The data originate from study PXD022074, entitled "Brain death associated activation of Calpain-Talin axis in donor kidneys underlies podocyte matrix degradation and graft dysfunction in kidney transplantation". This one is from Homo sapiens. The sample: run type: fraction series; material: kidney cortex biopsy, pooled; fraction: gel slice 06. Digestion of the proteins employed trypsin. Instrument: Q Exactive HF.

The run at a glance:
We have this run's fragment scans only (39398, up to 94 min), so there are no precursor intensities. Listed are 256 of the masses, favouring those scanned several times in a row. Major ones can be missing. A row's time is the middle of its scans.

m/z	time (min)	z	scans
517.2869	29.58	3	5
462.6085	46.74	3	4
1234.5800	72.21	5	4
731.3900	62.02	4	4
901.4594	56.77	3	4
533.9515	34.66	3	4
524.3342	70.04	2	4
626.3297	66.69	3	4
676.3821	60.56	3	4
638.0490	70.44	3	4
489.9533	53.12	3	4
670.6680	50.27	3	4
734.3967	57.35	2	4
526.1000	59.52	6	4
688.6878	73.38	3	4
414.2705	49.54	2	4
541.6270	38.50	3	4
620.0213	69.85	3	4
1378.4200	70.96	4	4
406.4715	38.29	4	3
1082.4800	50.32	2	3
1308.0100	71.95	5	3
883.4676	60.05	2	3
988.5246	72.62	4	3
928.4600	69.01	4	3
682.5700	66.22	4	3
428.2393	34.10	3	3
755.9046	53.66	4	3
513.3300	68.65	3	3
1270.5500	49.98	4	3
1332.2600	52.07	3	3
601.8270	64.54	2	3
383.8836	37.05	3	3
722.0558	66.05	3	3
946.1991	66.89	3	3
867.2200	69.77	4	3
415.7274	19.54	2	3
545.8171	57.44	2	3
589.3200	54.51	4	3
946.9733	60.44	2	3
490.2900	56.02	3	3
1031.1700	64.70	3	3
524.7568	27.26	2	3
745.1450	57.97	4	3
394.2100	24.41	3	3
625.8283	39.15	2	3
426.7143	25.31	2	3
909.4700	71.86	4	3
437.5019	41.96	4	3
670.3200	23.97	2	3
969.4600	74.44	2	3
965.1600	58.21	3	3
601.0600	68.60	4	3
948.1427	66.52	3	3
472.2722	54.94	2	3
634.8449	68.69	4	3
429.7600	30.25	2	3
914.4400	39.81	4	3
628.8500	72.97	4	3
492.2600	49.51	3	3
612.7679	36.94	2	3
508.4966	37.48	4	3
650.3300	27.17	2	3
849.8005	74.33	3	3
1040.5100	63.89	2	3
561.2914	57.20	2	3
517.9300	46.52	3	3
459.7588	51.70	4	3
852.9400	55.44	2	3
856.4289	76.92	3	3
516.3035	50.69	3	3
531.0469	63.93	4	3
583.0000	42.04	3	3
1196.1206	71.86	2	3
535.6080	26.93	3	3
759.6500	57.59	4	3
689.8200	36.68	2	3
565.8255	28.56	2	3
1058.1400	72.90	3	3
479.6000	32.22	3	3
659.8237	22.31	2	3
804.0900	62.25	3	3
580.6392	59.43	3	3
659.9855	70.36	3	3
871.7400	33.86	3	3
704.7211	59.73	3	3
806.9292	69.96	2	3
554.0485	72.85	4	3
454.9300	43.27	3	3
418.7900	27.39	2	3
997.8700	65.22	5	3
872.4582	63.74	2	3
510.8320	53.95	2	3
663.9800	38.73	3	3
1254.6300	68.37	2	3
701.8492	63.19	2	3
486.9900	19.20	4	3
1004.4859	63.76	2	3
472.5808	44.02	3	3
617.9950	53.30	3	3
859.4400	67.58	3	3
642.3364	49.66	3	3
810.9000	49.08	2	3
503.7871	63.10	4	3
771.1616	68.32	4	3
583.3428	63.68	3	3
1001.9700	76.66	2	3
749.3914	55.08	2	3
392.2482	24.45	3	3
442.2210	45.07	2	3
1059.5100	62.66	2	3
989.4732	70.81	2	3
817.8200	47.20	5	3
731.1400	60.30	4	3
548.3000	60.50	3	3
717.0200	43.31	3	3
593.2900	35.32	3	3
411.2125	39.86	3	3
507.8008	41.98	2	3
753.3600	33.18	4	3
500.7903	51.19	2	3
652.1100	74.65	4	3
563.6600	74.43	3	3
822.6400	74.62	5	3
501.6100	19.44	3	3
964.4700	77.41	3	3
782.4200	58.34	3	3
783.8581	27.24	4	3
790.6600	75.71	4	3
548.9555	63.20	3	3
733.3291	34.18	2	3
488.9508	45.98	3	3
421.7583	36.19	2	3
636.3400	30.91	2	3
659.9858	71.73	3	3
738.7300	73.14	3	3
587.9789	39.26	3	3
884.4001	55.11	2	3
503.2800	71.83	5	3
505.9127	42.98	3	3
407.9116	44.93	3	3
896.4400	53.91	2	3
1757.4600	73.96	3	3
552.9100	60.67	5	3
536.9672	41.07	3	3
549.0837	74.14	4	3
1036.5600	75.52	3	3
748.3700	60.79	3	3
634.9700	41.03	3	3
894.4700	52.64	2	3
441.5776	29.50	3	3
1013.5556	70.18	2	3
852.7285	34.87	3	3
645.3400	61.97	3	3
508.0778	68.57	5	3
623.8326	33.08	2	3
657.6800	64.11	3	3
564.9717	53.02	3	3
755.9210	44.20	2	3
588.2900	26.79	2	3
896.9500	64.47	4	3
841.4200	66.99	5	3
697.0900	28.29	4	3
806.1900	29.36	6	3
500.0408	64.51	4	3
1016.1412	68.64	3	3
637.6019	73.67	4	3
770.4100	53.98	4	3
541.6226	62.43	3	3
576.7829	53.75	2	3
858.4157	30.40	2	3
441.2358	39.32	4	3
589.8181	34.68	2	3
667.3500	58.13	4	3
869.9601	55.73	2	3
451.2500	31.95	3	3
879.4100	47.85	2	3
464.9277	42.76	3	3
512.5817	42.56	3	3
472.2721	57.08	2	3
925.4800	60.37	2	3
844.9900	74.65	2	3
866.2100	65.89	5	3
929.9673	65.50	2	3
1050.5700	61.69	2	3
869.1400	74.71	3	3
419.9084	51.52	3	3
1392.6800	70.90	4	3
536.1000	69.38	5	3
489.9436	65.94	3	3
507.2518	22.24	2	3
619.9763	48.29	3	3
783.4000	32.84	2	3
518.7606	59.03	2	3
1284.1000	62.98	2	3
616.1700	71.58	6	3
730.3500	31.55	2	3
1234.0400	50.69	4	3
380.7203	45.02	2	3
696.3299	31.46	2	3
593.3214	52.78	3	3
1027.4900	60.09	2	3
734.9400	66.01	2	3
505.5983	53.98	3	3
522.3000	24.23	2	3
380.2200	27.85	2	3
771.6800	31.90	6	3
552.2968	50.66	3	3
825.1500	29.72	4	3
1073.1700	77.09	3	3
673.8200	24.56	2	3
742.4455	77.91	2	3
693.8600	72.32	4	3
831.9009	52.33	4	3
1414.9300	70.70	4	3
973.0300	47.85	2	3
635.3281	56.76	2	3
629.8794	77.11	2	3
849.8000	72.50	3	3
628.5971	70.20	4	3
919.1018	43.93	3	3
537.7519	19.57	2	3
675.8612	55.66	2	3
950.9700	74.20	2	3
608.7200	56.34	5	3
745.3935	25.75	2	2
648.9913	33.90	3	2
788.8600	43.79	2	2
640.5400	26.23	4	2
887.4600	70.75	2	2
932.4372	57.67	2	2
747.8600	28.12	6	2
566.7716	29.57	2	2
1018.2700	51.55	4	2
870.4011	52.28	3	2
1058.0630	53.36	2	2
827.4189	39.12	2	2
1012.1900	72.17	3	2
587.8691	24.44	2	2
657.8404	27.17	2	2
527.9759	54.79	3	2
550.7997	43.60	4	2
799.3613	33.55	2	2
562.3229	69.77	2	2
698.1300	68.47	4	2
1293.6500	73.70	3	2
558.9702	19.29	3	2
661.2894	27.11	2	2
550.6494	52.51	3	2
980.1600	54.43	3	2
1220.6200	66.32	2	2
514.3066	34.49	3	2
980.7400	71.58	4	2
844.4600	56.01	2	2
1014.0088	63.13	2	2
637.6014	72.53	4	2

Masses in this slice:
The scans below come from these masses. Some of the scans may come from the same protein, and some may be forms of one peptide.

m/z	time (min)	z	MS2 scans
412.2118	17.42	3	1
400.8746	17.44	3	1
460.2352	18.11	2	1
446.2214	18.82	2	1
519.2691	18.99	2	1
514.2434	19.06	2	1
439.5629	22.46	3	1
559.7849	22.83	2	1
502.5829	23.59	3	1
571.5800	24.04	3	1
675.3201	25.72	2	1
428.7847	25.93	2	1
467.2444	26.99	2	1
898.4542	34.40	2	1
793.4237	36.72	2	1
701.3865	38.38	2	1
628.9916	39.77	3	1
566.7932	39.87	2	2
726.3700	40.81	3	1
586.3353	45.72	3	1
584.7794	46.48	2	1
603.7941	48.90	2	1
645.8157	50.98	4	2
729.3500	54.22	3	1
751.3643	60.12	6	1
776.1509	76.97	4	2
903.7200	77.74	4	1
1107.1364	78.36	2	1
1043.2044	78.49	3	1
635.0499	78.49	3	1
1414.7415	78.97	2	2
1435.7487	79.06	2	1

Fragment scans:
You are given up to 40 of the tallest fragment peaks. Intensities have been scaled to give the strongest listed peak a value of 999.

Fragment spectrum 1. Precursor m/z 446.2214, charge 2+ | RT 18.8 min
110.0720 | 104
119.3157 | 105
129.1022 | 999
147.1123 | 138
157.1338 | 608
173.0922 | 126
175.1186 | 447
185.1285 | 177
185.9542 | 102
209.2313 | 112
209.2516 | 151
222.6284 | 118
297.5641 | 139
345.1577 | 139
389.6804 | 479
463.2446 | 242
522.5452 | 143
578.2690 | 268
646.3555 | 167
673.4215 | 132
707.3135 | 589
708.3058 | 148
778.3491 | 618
Leading candidate: LAEDC(+57.02)KR (secure)
Protein: Coiled-coil and C2 domain-containing protein 1A (CC2D1A, Q6P1N0) (or a close relative)
Labelled peaks: 157.13 -> a2, 175.12 -> y1, 185.13 -> b2, 345.16 -> y5-18(2+), 389.68 -> y6(2+), 463.24 -> y3, 578.27 -> y4, 707.31 -> y5, 778.35 -> y6

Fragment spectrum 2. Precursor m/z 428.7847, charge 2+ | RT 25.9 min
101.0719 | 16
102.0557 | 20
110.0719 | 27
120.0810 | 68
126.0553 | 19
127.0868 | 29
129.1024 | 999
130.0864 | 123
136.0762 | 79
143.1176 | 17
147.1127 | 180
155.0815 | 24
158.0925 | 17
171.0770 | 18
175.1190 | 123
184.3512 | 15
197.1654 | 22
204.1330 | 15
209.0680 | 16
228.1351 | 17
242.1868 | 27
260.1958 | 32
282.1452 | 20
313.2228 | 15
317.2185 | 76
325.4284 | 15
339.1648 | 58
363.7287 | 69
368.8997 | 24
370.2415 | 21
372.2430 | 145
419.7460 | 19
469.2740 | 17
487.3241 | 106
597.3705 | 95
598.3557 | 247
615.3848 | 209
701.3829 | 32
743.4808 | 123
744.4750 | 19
Leading candidate: IKQGLGLK (secure)
Protein: Argininosuccinate synthase (ASS1, P00966)
Labelled peaks: 101.07 -> imm. Q, 129.10 -> y1-18, 130.09 -> y1-17, 147.11 -> y1, 228.14 -> int GLG, 242.19 -> b2, 260.20 -> y2, 317.22 -> y3, 363.73 -> y7-17(2+), 370.24 -> b3, 372.24 -> y7(2+), 487.32 -> y5, 597.37 -> b6, 598.36 -> y6-17, 615.38 -> y6, 743.48 -> y7

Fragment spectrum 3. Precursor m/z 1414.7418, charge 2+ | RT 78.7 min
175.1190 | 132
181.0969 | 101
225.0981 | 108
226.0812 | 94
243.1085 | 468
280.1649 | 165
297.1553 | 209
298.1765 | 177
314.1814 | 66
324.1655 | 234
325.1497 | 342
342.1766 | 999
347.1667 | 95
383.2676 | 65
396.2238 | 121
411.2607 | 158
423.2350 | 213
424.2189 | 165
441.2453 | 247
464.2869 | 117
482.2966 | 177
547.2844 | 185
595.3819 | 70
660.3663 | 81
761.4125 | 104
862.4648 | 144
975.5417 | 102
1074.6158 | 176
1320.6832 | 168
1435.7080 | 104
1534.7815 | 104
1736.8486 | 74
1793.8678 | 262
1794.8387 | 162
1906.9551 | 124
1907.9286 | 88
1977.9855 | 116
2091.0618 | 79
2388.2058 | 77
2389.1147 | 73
Leading candidate: QNVVPTVLALGSDVDMDVLTTLSLGDR (secure)
Protein: Collagen alpha-2(VI) chain (COL6A2, P12110)
Labelled peaks: 175.12 -> y1, 225.10 -> b2-18, 226.08 -> b2-17, 243.11 -> b2, 280.16 -> int VPT-18, 298.18 -> int VPT, 314.18 -> a3, 324.17 -> b3-18, 325.15 -> b3-17, 342.18 -> b3, 347.17 -> y3, 411.26 -> int PTVL, 423.24 -> b4-18, 424.22 -> b4-17, 441.25 -> b4, 482.30 -> int PTVLA, 547.28 -> y5, 595.38 -> int PTVLAL, 660.37 -> y6, 761.41 -> y7, 862.46 -> y8, 975.54 -> y9, 1074.62 -> y10, 1320.68 -> y12, 1435.71 -> y13, 1534.78 -> y14, 1736.85 -> y16, 1793.87 -> y17, 1906.96 -> y18, 1977.99 -> y19, 2091.06 -> y20, 2388.21 -> y23

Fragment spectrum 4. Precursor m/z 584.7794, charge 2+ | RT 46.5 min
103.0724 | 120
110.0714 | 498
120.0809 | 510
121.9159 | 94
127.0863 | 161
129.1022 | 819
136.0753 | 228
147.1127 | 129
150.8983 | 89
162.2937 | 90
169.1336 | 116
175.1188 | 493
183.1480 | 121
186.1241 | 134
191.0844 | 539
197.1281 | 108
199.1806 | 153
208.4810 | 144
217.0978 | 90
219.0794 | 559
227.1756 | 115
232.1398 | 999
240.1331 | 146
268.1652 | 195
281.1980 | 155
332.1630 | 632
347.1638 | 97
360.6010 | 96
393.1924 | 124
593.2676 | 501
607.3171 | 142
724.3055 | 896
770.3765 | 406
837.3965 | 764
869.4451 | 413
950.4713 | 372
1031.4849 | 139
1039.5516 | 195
Leading candidate: M(+15.99)ALLMAEMSR (secure)
Protein: Vinculin (VCL, P18206)
Labelled peaks: 175.12 -> y1, 191.08 -> a2, 199.18 -> int LL-28, 219.08 -> b2, 227.18 -> int LL, 268.17 -> b3-64, 332.16 -> b3, 393.19 -> y3, 593.27 -> y5, 724.31 -> y6, 837.40 -> y7, 950.47 -> y8

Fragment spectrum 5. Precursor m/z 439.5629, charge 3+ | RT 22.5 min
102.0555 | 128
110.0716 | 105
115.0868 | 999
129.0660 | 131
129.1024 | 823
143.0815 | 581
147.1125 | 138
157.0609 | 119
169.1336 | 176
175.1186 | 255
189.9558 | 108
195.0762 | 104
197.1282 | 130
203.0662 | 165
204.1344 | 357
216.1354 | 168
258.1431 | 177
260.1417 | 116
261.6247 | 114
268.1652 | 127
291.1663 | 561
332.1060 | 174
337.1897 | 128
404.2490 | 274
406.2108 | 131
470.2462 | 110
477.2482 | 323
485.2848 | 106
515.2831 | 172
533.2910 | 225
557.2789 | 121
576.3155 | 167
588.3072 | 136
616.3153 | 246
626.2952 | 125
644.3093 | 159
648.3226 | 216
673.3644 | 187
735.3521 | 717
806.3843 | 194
Leading candidate: ARGQGSSPVAMQK (secure)
Protein: Vinculin (VCL, P18206)
Labelled peaks: 129.10 -> y1-18, 147.11 -> y1, 258.14 -> y2-17, 337.19 -> y6(2+), 406.21 -> y3, 470.25 -> b5, 477.25 -> y4, 557.28 -> b6, 576.32 -> y5, 616.32 -> a7, 626.30 -> b7-18, 644.31 -> b7, 673.36 -> y6

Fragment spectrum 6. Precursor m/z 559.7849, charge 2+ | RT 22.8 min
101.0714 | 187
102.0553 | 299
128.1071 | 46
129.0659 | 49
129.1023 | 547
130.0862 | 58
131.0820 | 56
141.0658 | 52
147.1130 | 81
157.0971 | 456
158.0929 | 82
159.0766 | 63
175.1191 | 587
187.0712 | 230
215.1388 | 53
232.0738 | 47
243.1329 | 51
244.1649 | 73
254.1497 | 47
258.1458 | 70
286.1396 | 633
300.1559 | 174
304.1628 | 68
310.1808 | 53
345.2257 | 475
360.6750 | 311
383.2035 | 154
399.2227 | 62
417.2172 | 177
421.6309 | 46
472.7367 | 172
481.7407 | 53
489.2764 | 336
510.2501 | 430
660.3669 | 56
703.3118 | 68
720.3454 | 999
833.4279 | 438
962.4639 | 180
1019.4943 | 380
Leading candidate: VGELC(+57.02)AGKER (secure)
Protein: Vinculin (VCL, P18206)
Labelled peaks: 101.07 -> int AG-28, 102.06 -> imm. E, 129.07 -> int AG, 129.10 -> a2, 157.10 -> b2, 158.09 -> y1-17, 159.08 -> int GE-28, 175.12 -> y1, 187.07 -> int GE, 215.14 -> int EL-28, 232.07 -> int C(+57.02)A, 243.13 -> int EL, 258.15 -> a3, 286.14 -> b3, 300.16 -> int GEL, 304.16 -> y2, 360.68 -> y6(2+), 399.22 -> b4, 417.22 -> y7(2+), 481.74 -> y8(2+), 489.28 -> y4, 510.25 -> y9(2+), 703.31 -> y6-17, 720.35 -> y6, 833.43 -> y7, 962.46 -> y8, 1019.49 -> y9

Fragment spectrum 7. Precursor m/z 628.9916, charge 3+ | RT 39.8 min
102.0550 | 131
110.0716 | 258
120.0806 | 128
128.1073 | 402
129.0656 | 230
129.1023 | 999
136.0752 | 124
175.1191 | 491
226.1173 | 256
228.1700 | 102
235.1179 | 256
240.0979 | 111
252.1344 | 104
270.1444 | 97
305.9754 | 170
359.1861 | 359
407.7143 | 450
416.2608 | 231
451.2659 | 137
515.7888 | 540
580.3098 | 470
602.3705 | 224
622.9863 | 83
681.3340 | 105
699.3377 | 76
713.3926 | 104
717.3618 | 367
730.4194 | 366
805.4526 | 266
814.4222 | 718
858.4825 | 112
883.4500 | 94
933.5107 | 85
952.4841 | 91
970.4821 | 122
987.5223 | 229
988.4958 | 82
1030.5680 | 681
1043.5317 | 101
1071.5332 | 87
Leading candidate: EQGLRDIASTPHELYR (secure)
Protein: Collagen alpha-2(VI) chain (COL6A2, P12110)
Labelled peaks: 102.06 -> a1, 110.07 -> imm. H, 136.08 -> imm. Y, 175.12 -> y1, 235.12 -> int PH, 240.10 -> b2-18, 359.19 -> y5(2+), 407.71 -> y6(2+), 451.27 -> y3, 580.31 -> y4, 622.99 -> parent-18(3+), 681.33 -> b6-18, 699.34 -> b6, 717.36 -> y5, 814.42 -> y6, 883.45 -> b8, 952.48 -> b9-18, 970.48 -> b9, 1071.53 -> b10

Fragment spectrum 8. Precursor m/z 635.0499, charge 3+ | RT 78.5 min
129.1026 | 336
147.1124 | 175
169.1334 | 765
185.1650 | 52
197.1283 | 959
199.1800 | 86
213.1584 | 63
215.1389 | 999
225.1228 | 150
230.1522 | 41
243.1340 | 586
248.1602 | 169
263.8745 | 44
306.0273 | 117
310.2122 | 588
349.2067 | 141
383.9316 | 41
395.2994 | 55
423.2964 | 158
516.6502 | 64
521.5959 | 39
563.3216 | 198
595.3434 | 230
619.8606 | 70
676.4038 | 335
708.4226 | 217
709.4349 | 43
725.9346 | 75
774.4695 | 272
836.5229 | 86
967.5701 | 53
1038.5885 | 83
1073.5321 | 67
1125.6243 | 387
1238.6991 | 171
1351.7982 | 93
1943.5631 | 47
Leading candidate: ELLPVLISAMKIFVTTK (secure)
Protein: Vinculin (VCL, P18206)
Labelled peaks: 129.10 -> y1-18, 147.11 -> y1, 169.13 -> int PV-28, 185.17 -> int VL-28, 197.13 -> int PV, 213.16 -> int VL, 215.14 -> a2, 225.12 -> b2-18, 230.15 -> y2-18, 243.13 -> b2, 248.16 -> y2, 310.21 -> int LPV, 349.21 -> y3, 423.30 -> int LLPV, 563.32 -> y10(2+), 595.34 -> y5, 619.86 -> y11(2+), 676.40 -> y12(2+), 708.42 -> y6, 725.93 -> y13(2+), 774.47 -> y14(2+), 836.52 -> y7, 967.57 -> y8, 1038.59 -> y9, 1125.62 -> y10, 1238.70 -> y11, 1351.80 -> y12

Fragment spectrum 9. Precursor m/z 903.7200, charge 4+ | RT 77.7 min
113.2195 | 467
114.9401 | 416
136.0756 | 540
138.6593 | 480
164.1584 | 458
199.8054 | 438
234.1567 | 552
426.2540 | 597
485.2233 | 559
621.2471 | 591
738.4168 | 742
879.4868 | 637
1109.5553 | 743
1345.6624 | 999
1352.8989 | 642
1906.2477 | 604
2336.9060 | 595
Leading candidate: QNVVPTVLALGSDVDMDVLTTLSLGDRAAVFHEK isolated at M+1 (uncertain)
Protein: Collagen alpha-2(VI) chain (COL6A2, P12110), if the peptide is right
Labelled peaks: 738.42 -> b7, 879.49 -> y16(2+), 1109.56 -> y20(2+)

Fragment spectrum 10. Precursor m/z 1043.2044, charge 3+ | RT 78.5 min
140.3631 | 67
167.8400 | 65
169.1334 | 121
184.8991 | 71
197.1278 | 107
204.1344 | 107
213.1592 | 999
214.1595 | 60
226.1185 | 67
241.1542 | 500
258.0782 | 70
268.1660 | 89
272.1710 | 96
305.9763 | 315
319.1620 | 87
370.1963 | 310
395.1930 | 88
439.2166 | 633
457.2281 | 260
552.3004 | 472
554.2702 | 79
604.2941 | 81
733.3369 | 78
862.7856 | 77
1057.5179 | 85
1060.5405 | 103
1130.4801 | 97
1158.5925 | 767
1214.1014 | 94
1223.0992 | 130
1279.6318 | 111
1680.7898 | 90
Leading candidate: (+26.02)-TIESILEPVAQQISHLVIMHEEGEVDGK (uncertain)
Protein: Vinculin (VCL, P18206), if the peptide is right
Labelled peaks: 169.13 -> int PV-28, 197.13 -> int PV, 204.13 -> y2, 213.16 -> a2, 241.15 -> b2, 268.17 -> int PVA, 319.16 -> y3, 370.20 -> b3, 439.22 -> b4-18, 457.23 -> b4, 552.30 -> b5-18, 604.29 -> y6, 733.34 -> y7, 1060.54 -> y19(2+), 1130.48 -> y10, 1158.59 -> y21(2+), 1214.10 -> y22-18(2+), 1223.10 -> y22(2+), 1279.63 -> y23(2+)

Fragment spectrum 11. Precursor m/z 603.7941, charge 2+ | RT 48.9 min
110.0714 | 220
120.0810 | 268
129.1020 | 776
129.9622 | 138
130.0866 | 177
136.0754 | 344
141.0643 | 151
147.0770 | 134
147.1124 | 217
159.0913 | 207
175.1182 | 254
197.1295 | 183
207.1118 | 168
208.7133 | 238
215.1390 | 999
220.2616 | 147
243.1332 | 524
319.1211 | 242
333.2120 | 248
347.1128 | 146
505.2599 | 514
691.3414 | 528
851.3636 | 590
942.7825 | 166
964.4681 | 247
Leading candidate: ELIC(+57.02)WGDSVK (secure)
Protein: Glycogen debranching enzyme (AGL, P35573)
Labelled peaks: 129.10 -> y1-18, 130.09 -> y1-17, 147.11 -> y1, 159.09 -> imm. W, 215.14 -> a2, 243.13 -> b2, 333.21 -> y3, 505.26 -> y5, 691.34 -> y6, 851.36 -> y7

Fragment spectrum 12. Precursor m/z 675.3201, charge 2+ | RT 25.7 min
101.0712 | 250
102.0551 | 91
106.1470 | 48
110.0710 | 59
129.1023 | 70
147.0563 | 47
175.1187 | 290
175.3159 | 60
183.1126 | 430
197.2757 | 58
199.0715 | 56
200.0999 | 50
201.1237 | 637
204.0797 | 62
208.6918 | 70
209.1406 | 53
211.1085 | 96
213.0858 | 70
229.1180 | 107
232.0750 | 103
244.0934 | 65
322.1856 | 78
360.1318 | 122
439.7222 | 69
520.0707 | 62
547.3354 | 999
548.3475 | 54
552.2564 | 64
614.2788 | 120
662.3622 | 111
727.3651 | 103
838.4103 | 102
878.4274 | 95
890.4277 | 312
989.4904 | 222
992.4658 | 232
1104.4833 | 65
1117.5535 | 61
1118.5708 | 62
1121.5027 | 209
Leading candidate: EVENSEDPKFR (secure)
Protein: Vinculin (VCL, P18206)
Labelled peaks: 102.06 -> a1, 175.12 -> y1, 201.12 -> a2, 211.11 -> b2-18, 213.09 -> int DP, 229.12 -> b2, 244.09 -> int EN, 322.19 -> y2, 439.72 -> y7(2+), 547.34 -> y4, 552.26 -> y9-18(2+), 662.36 -> y5, 878.43 -> y7, 992.47 -> y8, 1104.48 -> y9-17

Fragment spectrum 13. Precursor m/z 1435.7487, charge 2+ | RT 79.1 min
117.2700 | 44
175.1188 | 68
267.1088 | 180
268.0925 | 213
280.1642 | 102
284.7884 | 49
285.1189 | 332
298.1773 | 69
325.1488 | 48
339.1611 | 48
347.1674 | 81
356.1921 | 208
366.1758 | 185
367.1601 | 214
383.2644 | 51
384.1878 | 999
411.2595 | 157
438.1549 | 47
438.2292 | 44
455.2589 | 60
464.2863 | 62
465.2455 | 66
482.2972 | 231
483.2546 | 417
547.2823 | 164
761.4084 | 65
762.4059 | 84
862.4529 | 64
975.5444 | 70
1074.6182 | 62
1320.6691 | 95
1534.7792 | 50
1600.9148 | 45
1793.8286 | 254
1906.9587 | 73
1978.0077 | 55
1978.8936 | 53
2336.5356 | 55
Compared with scan 3, this peptide measures about 42.01 Da heavier. Shared peaks include that scan's y5, y7, y8, y9, y10, y12, y14 and y18. Shifted by that mass: that scan's b2 to 285.12, b3 to 384.19, b4 to 483.25.
Leading candidate: (+42.01)-QNVVPTVLALGSDVDMDVLTTLSLGDR (favoured)
Protein: Collagen alpha-2(VI) chain (COL6A2, P12110), if the peptide is right
Labelled peaks: 175.12 -> y1, 267.11 -> b2-18, 268.09 -> b2-17, 280.16 -> int VPT-18, 285.12 -> b2, 298.18 -> int VPT, 347.17 -> y3, 356.19 -> a3, 366.18 -> b3-18, 367.16 -> b3-17, 384.19 -> b3, 411.26 -> int PTVL, 455.26 -> a4, 465.25 -> b4-18, 482.30 -> int PTVLA, 483.25 -> b4, 547.28 -> y5, 761.41 -> y7, 762.41 -> b7-18, 862.45 -> y8, 975.54 -> y9, 1074.62 -> y10, 1320.67 -> y12, 1534.78 -> y14, 1906.96 -> y18

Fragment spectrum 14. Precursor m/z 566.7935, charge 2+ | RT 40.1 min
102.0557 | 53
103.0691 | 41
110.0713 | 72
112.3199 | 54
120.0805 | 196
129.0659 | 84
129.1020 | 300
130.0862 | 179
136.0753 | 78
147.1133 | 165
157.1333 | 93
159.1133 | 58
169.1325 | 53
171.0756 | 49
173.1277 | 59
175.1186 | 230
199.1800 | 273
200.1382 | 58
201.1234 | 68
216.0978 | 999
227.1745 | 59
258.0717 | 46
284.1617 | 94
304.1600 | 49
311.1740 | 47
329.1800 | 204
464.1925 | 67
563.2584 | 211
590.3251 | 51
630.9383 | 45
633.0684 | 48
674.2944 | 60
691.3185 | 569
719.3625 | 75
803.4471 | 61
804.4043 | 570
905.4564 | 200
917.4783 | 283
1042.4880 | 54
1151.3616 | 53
Leading candidate: TNLLQVC(+57.02)ER (secure)
Protein: Vinculin (VCL, P18206)
Labelled peaks: 102.06 -> imm. E, 175.12 -> y1, 199.18 -> int LL-28, 216.10 -> b2, 227.17 -> int LL, 304.16 -> y2, 311.17 -> b3-18, 329.18 -> b3, 464.19 -> y3, 563.26 -> y4, 674.29 -> y5-17, 691.32 -> y5, 804.40 -> y6, 917.48 -> y7

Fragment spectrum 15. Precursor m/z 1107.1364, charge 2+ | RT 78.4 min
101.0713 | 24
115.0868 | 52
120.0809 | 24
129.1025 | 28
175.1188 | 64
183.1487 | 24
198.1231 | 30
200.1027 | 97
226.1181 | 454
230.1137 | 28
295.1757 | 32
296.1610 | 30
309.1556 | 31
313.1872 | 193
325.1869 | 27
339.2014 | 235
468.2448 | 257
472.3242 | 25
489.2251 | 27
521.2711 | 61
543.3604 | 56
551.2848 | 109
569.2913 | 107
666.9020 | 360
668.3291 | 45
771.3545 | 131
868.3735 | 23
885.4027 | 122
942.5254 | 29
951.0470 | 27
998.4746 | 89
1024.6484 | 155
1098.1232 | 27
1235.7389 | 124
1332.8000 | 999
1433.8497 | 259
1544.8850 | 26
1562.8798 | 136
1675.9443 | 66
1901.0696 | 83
Leading candidate: QALPQLETPPNPSALLALLAR (secure)
Protein: Calmodulin-regulated spectrin-associated protein 3 (CAMSAP3, Q9P1Y5)
Labelled peaks: 101.07 -> a1, 175.12 -> y1, 198.12 -> int PQ-28, 200.10 -> b2, 226.12 -> int PQ, 295.18 -> b3-18, 296.16 -> b3-17, 309.16 -> int PPN, 313.19 -> b3, 339.20 -> int LPQ, 468.24 -> int PQLE, 472.32 -> y4, 521.27 -> b5-17, 543.36 -> y5, 569.29 -> int PQLET, 666.90 -> y13(2+), 942.53 -> y18-17(2+), 951.05 -> y18(2+), 1024.65 -> y10, 1098.12 -> parent-18(2+), 1235.74 -> y12, 1332.80 -> y13, 1433.85 -> y14, 1544.89 -> y15-18, 1562.88 -> y15, 1901.07 -> y18

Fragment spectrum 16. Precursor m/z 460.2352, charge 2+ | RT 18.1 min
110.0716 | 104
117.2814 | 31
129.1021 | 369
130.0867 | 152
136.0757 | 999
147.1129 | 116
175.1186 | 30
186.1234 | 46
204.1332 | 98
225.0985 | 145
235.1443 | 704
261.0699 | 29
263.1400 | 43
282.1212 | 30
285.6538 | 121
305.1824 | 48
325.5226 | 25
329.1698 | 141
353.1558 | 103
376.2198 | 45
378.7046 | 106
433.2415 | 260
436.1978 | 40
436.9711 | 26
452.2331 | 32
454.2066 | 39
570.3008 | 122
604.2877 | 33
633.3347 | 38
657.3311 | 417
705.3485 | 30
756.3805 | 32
Leading candidate: YVSHGATGK (secure)
Protein: Argininosuccinate synthase (ASS1, P00966)
Labelled peaks: 110.07 -> imm. H, 129.10 -> y1-18, 130.09 -> y1-17, 136.08 -> imm. Y, 147.11 -> y1, 186.12 -> y2-18, 204.13 -> y2, 225.10 -> int SH, 235.14 -> a2, 263.14 -> b2, 282.12 -> int SHG, 285.65 -> y6(2+), 305.18 -> y3, 329.17 -> y7(2+), 353.16 -> int SHGA, 376.22 -> y4, 378.70 -> y8(2+), 433.24 -> y5, 570.30 -> y6, 657.33 -> y7

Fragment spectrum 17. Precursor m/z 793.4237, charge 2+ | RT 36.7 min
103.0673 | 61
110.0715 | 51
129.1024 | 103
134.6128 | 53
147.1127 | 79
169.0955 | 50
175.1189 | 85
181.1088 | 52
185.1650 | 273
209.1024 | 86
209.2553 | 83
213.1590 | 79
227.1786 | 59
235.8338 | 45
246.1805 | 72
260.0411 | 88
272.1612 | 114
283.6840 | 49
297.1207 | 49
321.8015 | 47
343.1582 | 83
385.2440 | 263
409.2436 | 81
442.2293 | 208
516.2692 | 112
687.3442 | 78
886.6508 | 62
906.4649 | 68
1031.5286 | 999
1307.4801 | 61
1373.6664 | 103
Leading candidate: LVGGDIPC(+57.02)SGRVEVK (probable)
Protein: Scavenger receptor cysteine-rich type 1 protein M130 (CD163, Q86VB7)
Labelled peaks: 129.10 -> y1-18, 147.11 -> y1, 185.17 -> a2, 213.16 -> b2, 246.18 -> y2, 343.16 -> int GGDI, 442.23 -> b5, 516.27 -> y9(2+), 687.34 -> y13(2+), 1031.53 -> y9

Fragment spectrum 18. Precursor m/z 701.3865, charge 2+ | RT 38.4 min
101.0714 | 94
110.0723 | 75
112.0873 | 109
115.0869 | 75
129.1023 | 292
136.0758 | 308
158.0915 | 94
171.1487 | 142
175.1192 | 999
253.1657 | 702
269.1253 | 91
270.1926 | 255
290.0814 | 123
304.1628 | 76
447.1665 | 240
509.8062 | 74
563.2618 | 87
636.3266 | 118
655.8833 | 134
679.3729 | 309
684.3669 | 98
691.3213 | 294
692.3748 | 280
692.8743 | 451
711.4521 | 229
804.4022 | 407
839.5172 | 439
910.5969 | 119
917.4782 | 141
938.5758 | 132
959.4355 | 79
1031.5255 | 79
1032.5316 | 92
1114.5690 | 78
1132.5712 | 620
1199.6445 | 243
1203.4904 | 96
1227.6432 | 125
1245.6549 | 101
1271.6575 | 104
Compared with scan 14, the neutral mass is about 269.19 Da heavier. Recurring here: that scan's y1, y2, y4, y5, y6 and y7.
Leading candidate: IRTNLLQVC(+57.02)ER (secure)
Protein: Vinculin (VCL, P18206)
Labelled peaks: 101.07 -> imm. Q, 112.09 -> imm. R-17, 158.09 -> y1-17, 175.12 -> y1, 253.17 -> b2-17, 270.19 -> b2, 290.08 -> int C(+57.02)E, 304.16 -> y2, 447.17 -> y3-17, 563.26 -> y4, 636.33 -> y10-17(2+), 691.32 -> y5, 692.37 -> parent-18(2+), 692.87 -> parent-17(2+), 711.45 -> b6, 804.40 -> y6, 839.52 -> b7, 917.48 -> y7, 938.58 -> b8, 1031.53 -> y8, 1032.53 -> y8 13C, 1114.57 -> y9-18, 1132.57 -> y9, 1227.64 -> b10, 1271.66 -> y10-17

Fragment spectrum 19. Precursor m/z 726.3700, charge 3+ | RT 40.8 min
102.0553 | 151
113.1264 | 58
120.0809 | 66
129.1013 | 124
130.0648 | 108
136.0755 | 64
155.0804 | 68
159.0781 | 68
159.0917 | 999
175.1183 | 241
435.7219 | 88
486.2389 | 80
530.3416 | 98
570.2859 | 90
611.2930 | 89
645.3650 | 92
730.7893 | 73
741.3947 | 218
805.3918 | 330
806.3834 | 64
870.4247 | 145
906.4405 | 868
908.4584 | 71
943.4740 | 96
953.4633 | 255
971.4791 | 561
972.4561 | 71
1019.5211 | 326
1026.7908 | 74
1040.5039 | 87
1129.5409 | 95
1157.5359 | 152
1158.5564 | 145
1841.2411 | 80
Leading candidate: RLASPSEETWITC(+57.02)DNKIR isolated at M+1 (secure)
Protein: Scavenger receptor cysteine-rich type 1 protein M130 (CD163, Q86VB7)
Labelled peaks: 102.06 -> imm. E, 159.09 -> imm. W, 175.12 -> y1, 435.72 -> b8(2+), 486.24 -> b9(2+), 530.34 -> y4, 570.29 -> b10-18(2+), 645.37 -> y5, 741.39 -> b7, 805.39 -> y6, 870.42 -> b8, 906.44 -> y7, 943.47 -> a9, 953.46 -> b9-18, 971.48 -> b9, 1019.52 -> y8, 1157.54 -> b10

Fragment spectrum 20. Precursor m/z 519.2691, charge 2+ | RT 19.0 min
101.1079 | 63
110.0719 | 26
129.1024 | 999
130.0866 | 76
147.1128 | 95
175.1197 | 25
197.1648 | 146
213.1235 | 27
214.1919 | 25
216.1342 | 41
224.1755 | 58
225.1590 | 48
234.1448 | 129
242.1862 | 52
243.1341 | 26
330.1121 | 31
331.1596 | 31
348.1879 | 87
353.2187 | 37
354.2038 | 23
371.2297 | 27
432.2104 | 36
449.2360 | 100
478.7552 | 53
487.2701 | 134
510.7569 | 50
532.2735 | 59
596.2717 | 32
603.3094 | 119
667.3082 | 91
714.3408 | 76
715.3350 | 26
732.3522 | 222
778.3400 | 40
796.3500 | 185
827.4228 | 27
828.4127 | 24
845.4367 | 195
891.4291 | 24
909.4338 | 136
Leading candidate: KLEAM(+15.99)TNSK (secure)
Protein: Vinculin (VCL, P18206)
Labelled peaks: 101.11 -> a1, 129.10 -> y1-18, 130.09 -> y1-17, 147.11 -> y1, 213.12 -> b4-17(2+), 214.19 -> a2, 216.13 -> y2-18, 224.18 -> b2-18, 225.16 -> b2-17, 234.14 -> y2, 242.19 -> b2, 243.13 -> int LE, 331.16 -> y3-17, 348.19 -> y3, 353.22 -> b3-18, 354.20 -> b3-17, 371.23 -> b3, 432.21 -> y4-17, 449.24 -> y4, 487.27 -> parent-64(2+), 510.76 -> parent-17(2+), 532.27 -> y5-64, 596.27 -> y5, 603.31 -> y6-64, 667.31 -> y6, 732.35 -> y7-64, 778.34 -> y7-18, 796.35 -> y7, 827.42 -> b8-64, 845.44 -> y8-64, 891.43 -> b8, 909.43 -> y8

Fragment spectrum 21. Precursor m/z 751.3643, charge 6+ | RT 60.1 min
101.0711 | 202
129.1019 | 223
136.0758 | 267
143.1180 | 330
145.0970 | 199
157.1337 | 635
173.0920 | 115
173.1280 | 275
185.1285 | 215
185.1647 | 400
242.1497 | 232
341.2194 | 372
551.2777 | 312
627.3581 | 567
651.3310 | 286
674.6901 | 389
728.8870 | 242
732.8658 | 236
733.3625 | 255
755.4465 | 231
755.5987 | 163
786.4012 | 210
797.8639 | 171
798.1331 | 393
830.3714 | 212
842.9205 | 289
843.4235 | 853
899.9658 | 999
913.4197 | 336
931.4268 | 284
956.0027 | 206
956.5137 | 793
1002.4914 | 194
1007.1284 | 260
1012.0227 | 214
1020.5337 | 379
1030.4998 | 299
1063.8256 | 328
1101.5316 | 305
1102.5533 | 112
Leading candidate: ALC(+57.02)DRDVTVTAIGIGDMFHEKHESENLYSIAC(+57.02)DKPQQVR (uncertain)
Protein: Collagen alpha-2(VI) chain (COL6A2, P12110), if the peptide is right
Labelled peaks: 101.07 -> imm. Q, 136.08 -> imm. Y, 157.13 -> a2, 185.13 -> b2, 242.15 -> int AIG, 341.22 -> int IGIG, 551.28 -> y9(2+), 627.36 -> y5, 651.33 -> y11(2+), 732.87 -> y12(2+), 733.36 -> y12(2+) 13C, 755.45 -> y6, 830.37 -> b7, 913.42 -> b8-18, 931.43 -> b8, 1030.50 -> b9, 1101.53 -> y9

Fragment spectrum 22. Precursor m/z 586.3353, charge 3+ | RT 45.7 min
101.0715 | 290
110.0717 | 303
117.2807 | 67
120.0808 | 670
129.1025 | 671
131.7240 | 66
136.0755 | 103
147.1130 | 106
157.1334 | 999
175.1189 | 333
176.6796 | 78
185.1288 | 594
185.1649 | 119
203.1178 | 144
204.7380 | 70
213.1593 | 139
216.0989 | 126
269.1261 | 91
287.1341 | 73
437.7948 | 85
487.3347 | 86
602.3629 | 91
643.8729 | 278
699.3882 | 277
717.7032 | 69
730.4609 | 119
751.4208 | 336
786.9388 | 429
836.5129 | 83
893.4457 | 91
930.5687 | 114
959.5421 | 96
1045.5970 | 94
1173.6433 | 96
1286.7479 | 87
Leading candidate: ALASQLQDSLKDLKAR (secure)
Protein: Vinculin (VCL, P18206)
Labelled peaks: 101.07 -> imm. Q, 157.13 -> a2, 175.12 -> y1, 185.13 -> b2, 216.10 -> int SQ, 269.13 -> int ASQ-18, 287.13 -> int ASQ, 487.33 -> y4, 602.36 -> y5, 643.87 -> y11(2+), 699.39 -> y12-17(2+), 730.46 -> y6, 751.42 -> y13(2+), 786.94 -> y14(2+), 930.57 -> y8, 1045.60 -> y9, 1173.64 -> y10, 1286.75 -> y11

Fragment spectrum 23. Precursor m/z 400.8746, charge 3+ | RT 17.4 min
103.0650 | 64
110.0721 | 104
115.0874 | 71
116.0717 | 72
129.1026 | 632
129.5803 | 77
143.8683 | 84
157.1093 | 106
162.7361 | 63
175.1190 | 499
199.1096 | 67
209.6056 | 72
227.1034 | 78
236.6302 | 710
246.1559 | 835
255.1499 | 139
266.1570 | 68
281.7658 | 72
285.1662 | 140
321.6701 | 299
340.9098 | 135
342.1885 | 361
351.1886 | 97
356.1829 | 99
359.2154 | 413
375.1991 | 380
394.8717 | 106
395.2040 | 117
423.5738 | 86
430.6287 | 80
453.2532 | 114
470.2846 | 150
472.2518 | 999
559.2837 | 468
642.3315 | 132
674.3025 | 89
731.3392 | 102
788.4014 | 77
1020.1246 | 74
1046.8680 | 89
Leading candidate: RQGKGDSPEAR (secure)
Protein: Vinculin (VCL, P18206)
Labelled peaks: 157.11 -> y1-18, 175.12 -> y1, 199.11 -> int PE-28, 227.10 -> int PE, 236.63 -> y4(2+), 246.16 -> y2, 255.15 -> b5-18(2+), 285.17 -> b2, 321.67 -> b6(2+), 342.19 -> b3, 356.18 -> b7-18(2+), 375.20 -> y3, 394.87 -> parent-18(3+), 395.20 -> parent-18(3+) 13C, 453.25 -> b4-17, 470.28 -> b4, 472.25 -> y4, 559.28 -> y5, 642.33 -> b6, 731.34 -> y7

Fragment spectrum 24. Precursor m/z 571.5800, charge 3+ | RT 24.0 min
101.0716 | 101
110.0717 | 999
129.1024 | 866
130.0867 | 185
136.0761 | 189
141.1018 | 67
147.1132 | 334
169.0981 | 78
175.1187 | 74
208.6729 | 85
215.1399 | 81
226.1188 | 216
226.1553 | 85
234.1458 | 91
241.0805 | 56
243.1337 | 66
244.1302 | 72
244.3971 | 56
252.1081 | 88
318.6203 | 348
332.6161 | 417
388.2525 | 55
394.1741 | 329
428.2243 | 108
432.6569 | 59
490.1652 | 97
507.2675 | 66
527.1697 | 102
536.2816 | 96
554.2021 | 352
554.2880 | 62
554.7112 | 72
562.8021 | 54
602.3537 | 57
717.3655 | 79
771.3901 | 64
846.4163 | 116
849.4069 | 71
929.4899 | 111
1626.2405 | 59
Leading candidate: HNC(+57.02)DHAEDAGVIC(+57.02)SK (probable)
Protein: Scavenger receptor cysteine-rich type 1 protein M130 (CD163, Q86VB7)
Labelled peaks: 110.07 -> imm. H, 129.10 -> y1-18, 130.09 -> y1-17, 147.11 -> y1, 234.15 -> y2, 252.11 -> b2, 332.62 -> b5(2+), 394.17 -> y3, 432.66 -> b7(2+), 490.17 -> b8(2+), 507.27 -> y4, 527.17 -> b4, 554.20 -> b10(2+), 717.37 -> y7-17, 849.41 -> y8

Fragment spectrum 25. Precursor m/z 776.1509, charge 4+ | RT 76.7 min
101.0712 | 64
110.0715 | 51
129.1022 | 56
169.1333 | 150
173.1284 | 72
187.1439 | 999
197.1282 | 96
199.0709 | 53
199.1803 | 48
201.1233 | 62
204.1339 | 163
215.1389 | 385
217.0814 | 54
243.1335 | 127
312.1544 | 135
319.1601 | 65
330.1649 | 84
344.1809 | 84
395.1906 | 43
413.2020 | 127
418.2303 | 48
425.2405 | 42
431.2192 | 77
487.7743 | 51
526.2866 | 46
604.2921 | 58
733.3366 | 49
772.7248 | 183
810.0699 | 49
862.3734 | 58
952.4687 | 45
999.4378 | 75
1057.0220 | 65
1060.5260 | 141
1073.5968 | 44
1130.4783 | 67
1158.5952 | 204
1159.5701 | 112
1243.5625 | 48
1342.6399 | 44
Leading candidate: TIESILEPVAQQISHLVIMHEEGEVDGK (secure)
Protein: Vinculin (VCL, P18206)
Labelled peaks: 101.07 -> imm. Q, 110.07 -> imm. H, 129.10 -> y1-18, 173.13 -> int SI-28, 187.14 -> a2, 197.13 -> b2-18, 199.07 -> int ES-18, 201.12 -> int SI, 204.13 -> y2, 215.14 -> b2, 217.08 -> int ES, 243.13 -> int IE, 312.15 -> int IES-18, 319.16 -> y3, 330.16 -> int IES, 344.18 -> b3, 413.20 -> b4-18, 418.23 -> y4, 431.22 -> b4, 526.29 -> b5-18, 604.29 -> y6, 733.34 -> y7, 772.72 -> y21(3+), 862.37 -> y8, 952.47 -> y17-17(2+), 999.44 -> y9, 1060.53 -> y19(2+), 1130.48 -> y10, 1158.60 -> y21(2+), 1243.56 -> y11, 1342.64 -> y12

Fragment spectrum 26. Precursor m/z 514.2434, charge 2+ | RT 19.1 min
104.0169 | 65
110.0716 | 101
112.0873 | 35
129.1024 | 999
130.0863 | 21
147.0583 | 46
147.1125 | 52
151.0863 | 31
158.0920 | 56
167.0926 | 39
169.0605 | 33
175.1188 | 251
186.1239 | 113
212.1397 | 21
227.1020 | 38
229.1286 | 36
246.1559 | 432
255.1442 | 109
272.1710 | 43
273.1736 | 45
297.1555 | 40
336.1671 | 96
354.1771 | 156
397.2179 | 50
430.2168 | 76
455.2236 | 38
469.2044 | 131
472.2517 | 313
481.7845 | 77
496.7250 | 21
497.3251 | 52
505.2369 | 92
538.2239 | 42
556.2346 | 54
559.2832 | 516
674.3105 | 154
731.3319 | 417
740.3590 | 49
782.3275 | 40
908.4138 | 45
Against scan 23, this peptide measures about 173.13 Da lighter. Recurring here: scan 23's y1, y2, y4, y5 and y7. Shifted by that mass: scan 23's b3 to 169.06 (b2 here), b4 to 297.16 (b3 here), b6 to 469.20 (b5 here).
Leading candidate: (-17.03)-QGKGDSPEAR (secure)
Protein: Vinculin (VCL, P18206)
Labelled peaks: 112.09 -> imm. R-17, 158.09 -> y1-17, 169.06 -> b2, 175.12 -> y1, 186.12 -> int GK, 227.10 -> int PE, 229.13 -> y2-17, 246.16 -> y2, 297.16 -> b3, 336.17 -> b4-18, 354.18 -> b4, 430.22 -> y8(2+), 455.22 -> y4-17, 469.20 -> b5, 472.25 -> y4, 505.24 -> parent-18(2+), 538.22 -> b6-18, 556.23 -> b6, 559.28 -> y5, 674.31 -> y6, 731.33 -> y7, 782.33 -> b8

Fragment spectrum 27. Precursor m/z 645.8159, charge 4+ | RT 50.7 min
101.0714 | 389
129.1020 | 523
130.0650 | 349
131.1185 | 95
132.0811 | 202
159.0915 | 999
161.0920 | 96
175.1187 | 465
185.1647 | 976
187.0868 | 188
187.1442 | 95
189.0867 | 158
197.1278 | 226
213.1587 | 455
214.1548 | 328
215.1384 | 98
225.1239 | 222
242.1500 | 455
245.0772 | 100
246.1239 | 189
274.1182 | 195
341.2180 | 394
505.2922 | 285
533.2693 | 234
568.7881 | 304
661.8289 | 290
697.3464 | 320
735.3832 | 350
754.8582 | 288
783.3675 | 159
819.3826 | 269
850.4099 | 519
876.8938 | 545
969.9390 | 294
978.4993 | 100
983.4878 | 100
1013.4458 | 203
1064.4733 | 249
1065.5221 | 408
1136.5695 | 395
Leading candidate: VLQLTSWDEDAWASKDTEAMKR (secure)
Protein: Vinculin (VCL, P18206)
Labelled peaks: 101.07 -> imm. Q, 159.09 -> imm. W, 161.09 -> int TS-28, 175.12 -> y1, 185.16 -> a2, 187.14 -> int LT-28, 189.09 -> int TS, 197.13 -> int LT-18, 213.16 -> b2, 214.15 -> int LQ-28, 215.14 -> int LT, 242.15 -> int LQ, 245.08 -> int DE, 246.12 -> int SW-28, 274.12 -> int SW, 341.22 -> b3, 505.29 -> y4, 533.27 -> y9(2+), 568.79 -> y10(2+), 661.83 -> y11(2+), 697.35 -> y12(2+), 735.38 -> y6, 754.86 -> y13(2+), 819.38 -> y14(2+), 850.41 -> y7, 876.89 -> y15(2+), 969.94 -> y16(2+), 978.50 -> y8, 1013.45 -> y17(2+), 1065.52 -> y9, 1136.57 -> y10

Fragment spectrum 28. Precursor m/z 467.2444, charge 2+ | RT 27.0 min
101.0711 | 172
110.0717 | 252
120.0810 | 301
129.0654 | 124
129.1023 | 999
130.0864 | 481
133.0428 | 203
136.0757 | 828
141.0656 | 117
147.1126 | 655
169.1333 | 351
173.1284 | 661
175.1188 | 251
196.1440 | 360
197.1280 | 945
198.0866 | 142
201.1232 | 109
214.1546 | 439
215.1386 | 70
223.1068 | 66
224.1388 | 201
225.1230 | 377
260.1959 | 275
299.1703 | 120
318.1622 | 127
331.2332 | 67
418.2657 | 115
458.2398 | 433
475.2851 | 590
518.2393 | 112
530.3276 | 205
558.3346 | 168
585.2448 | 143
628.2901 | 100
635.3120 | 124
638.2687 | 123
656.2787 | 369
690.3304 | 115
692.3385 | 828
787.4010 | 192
Leading candidate: QLGC(+57.02)GSALK (secure)
Protein: Scavenger receptor cysteine-rich type 1 protein M130 (CD163, Q86VB7)
Labelled peaks: 101.07 -> a1, 129.10 -> y1-18, 130.09 -> y1-17, 133.04 -> imm. C(cam), 147.11 -> y1, 201.12 -> y4-17(2+), 214.15 -> a2, 224.14 -> b2-18, 225.12 -> b2-17, 260.20 -> y2, 299.17 -> b3, 318.16 -> y6(2+), 331.23 -> y3, 418.27 -> y4, 458.24 -> parent-18(2+), 475.29 -> y5, 585.24 -> b6-18, 635.31 -> y6, 656.28 -> b7-18, 692.34 -> y7

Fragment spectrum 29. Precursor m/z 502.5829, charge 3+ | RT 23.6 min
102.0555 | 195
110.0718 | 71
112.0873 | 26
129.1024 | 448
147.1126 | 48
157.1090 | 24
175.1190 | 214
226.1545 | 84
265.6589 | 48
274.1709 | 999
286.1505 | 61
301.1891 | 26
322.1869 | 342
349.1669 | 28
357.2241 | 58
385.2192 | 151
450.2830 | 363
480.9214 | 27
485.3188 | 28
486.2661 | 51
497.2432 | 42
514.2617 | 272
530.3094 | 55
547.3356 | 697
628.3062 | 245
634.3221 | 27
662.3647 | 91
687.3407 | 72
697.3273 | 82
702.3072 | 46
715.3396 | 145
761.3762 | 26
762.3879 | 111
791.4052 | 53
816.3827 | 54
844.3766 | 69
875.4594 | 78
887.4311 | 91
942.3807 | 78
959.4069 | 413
Against scan 12, this peptide measures about 156.10 Da heavier. Recurring here: that scan's y1, y2, y4 and y5. Shifted by that mass: that scan's b2 to 385.22 (b3 here).
Leading candidate: REVENSEDPKFR (secure)
Protein: Vinculin (VCL, P18206)
Labelled peaks: 102.06 -> imm. E, 112.09 -> imm. R-17, 157.11 -> y1-18, 175.12 -> y1, 226.15 -> int PK, 265.66 -> y4-17(2+), 274.17 -> y4(2+), 286.15 -> b2, 322.19 -> y2, 349.17 -> b6-18(2+), 357.22 -> a3, 385.22 -> b3, 450.28 -> y3, 486.27 -> a4, 514.26 -> b4, 530.31 -> y4-17, 547.34 -> y4, 628.31 -> b5, 662.36 -> y5, 687.34 -> a6, 697.33 -> b6-18, 715.34 -> b6, 791.41 -> y6, 816.38 -> a7, 844.38 -> b7, 942.38 -> b8-17, 959.41 -> b8

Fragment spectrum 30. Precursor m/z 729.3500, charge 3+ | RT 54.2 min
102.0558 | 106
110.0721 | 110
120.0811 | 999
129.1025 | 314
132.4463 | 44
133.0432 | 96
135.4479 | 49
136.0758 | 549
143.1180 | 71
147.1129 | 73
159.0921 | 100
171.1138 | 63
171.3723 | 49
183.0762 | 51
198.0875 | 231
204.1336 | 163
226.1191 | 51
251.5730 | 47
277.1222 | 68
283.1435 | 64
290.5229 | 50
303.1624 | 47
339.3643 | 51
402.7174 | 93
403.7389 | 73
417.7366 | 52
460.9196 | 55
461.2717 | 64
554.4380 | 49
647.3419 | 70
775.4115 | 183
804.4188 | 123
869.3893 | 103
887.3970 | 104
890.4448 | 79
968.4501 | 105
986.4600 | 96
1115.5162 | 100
Leading candidate: EAC(+57.02)AGRLEVFYN(+0.98)GAWGTVGK (probable)
Protein: Scavenger receptor cysteine-rich type 1 protein M130 (CD163, Q86VB7)
Labelled peaks: 102.06 -> a1, 120.08 -> imm. F, 129.10 -> y1-18, 133.04 -> imm. C(cam), 136.08 -> imm. Y, 147.11 -> y1, 159.09 -> imm. W, 183.08 -> b2-18, 204.13 -> y2, 461.27 -> y5, 647.34 -> y6, 775.41 -> y8, 869.39 -> b8-18, 887.40 -> b8, 890.44 -> y9, 968.45 -> b9-18, 986.46 -> b9, 1115.52 -> b10-18

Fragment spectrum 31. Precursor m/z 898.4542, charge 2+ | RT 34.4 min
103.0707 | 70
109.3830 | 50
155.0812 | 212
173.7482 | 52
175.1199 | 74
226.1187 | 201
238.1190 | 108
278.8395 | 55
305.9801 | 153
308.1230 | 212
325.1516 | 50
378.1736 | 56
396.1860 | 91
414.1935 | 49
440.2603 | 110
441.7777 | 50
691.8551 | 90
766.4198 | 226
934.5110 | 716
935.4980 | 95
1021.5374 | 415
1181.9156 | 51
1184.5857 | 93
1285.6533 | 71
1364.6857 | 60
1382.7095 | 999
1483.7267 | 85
Leading candidate: GPASTPTYSPAPTQPAPR (secure)
Protein: Coiled-coil and C2 domain-containing protein 1A (CC2D1A, Q6P1N0)
Labelled peaks: 155.08 -> b2, 175.12 -> y1, 226.12 -> b3, 396.19 -> b5-18, 414.19 -> b5, 440.26 -> y4, 691.86 -> y13(2+), 766.42 -> y7, 934.51 -> y9, 1021.54 -> y10, 1184.59 -> y11, 1285.65 -> y12, 1364.69 -> y13-18, 1382.71 -> y13, 1483.73 -> y14

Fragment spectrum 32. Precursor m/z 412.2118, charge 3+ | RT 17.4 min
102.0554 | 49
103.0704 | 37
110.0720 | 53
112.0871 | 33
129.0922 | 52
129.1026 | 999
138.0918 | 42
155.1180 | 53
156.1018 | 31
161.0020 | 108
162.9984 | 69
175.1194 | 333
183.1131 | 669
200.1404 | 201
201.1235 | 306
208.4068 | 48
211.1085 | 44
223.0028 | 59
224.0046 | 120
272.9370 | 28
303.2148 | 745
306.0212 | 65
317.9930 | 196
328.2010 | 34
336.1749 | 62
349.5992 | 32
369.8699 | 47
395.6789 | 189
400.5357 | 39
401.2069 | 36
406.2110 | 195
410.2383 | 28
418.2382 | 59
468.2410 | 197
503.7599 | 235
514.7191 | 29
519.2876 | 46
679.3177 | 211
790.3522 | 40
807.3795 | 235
Leading candidate: EVAKQC(+57.02)TDKR (secure)
Protein: Vinculin (VCL, P18206)
Labelled peaks: 102.06 -> a1, 112.09 -> imm. R-17, 175.12 -> y1, 200.14 -> int AK, 201.12 -> a2, 211.11 -> b2-18, 303.21 -> y2, 328.20 -> int AKQ, 336.17 -> y8(3+), 395.68 -> y6-17(2+), 406.21 -> parent-18(3+), 410.24 -> b4-18, 418.24 -> y3, 468.24 -> y7(2+), 503.76 -> y8(2+), 519.29 -> y4, 679.32 -> y5, 790.35 -> y6-17, 807.38 -> y6

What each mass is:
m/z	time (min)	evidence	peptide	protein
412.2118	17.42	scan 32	EVAKQC(+57.02)TDKR	VCL
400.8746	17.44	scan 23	RQGKGDSPEAR	VCL
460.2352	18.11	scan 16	YVSHGATGK	ASS1
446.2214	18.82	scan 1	LAEDC(+57.02)KR	CC2D1A (or a close relative)
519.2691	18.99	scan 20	KLEAM(+15.99)TNSK	VCL
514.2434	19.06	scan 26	(-17.03)-QGKGDSPEAR	VCL
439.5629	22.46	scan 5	ARGQGSSPVAMQK	VCL
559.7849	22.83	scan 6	VGELC(+57.02)AGKER	VCL
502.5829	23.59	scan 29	REVENSEDPKFR	VCL
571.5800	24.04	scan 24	HNC(+57.02)DHAEDAGVIC(+57.02)SK	CD163
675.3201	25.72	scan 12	EVENSEDPKFR	VCL
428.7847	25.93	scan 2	IKQGLGLK	ASS1
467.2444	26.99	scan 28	QLGC(+57.02)GSALK	CD163
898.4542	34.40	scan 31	GPASTPTYSPAPTQPAPR	CC2D1A
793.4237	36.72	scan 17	LVGGDIPC(+57.02)SGRVEVK	CD163
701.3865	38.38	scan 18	IRTNLLQVC(+57.02)ER	VCL
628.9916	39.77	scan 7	EQGLRDIASTPHELYR	COL6A2
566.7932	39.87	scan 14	TNLLQVC(+57.02)ER	VCL
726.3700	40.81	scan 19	RLASPSEETWITC(+57.02)DNKIR isolated at M+1	CD163
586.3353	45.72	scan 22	ALASQLQDSLKDLKAR	VCL
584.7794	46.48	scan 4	M(+15.99)ALLMAEMSR	VCL
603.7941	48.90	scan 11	ELIC(+57.02)WGDSVK	AGL
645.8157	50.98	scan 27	VLQLTSWDEDAWASKDTEAMKR	VCL
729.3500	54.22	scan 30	EAC(+57.02)AGRLEVFYN(+0.98)GAWGTVGK	CD163
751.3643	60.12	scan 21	ALC(+57.02)DRDVTVTAIGIGDMFHEKHESENLYSIAC(+57.02)DKPQQVR (uncertain)	COL6A2, if the peptide is right
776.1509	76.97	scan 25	TIESILEPVAQQISHLVIMHEEGEVDGK	VCL
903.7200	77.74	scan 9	QNVVPTVLALGSDVDMDVLTTLSLGDRAAVFHEK isolated at M+1 (uncertain)	COL6A2, if the peptide is right
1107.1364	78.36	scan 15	QALPQLETPPNPSALLALLAR	CAMSAP3
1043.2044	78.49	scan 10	(+26.02)-TIESILEPVAQQISHLVIMHEEGEVDGK (only a guess)	VCL, if the peptide is right
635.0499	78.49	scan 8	ELLPVLISAMKIFVTTK	VCL
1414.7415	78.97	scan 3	QNVVPTVLALGSDVDMDVLTTLSLGDR	COL6A2
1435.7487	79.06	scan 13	(+42.01)-QNVVPTVLALGSDVDMDVLTTLSLGDR (uncertain)	COL6A2, if the peptide is right

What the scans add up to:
- Scans 1 and 31: 2 peptides of Coiled-coil and C2 domain-containing protein 1A (CC2D1A, Q6P1N0). These scans cover residues 200-217 and 612-618 of its 951 residues. 1 of the peptides could also come from a close relative.
- Scans 2 and 16: 2 peptides of Argininosuccinate synthase (ASS1, P00966). These scans cover residues 113-121 and 309-316 of its 412 residues.
- Scans 3 and 7: 2 peptides of Collagen alpha-2(VI) chain (COL6A2, P12110). These scans cover residues 198-213 and 967-993 of its 1019 residues. Scans 9, 13 and 21 may belong here too.
- Scans 4, 5, 6, 8, 12, 14, 18, 20, 22, 23, 25, 26, 27, 29 and 32: 15 peptides of Vinculin (VCL, P18206). These scans cover residues 8-35, 200-216, 247-268, 309-318, 340-352, 373-381, 450-460, 571-586, 769-780, 994-1003 and 1035-1055 of its 1134 residues. Scan 10 may belong here too.
- Scans 17, 19, 24, 28 and 30: 5 peptides of Scavenger receptor cysteine-rich type 1 protein M130 (CD163, Q86VB7). These scans cover residues 246-260, 413-421, 480-494, 833-852 and 913-930 of its 1156 residues.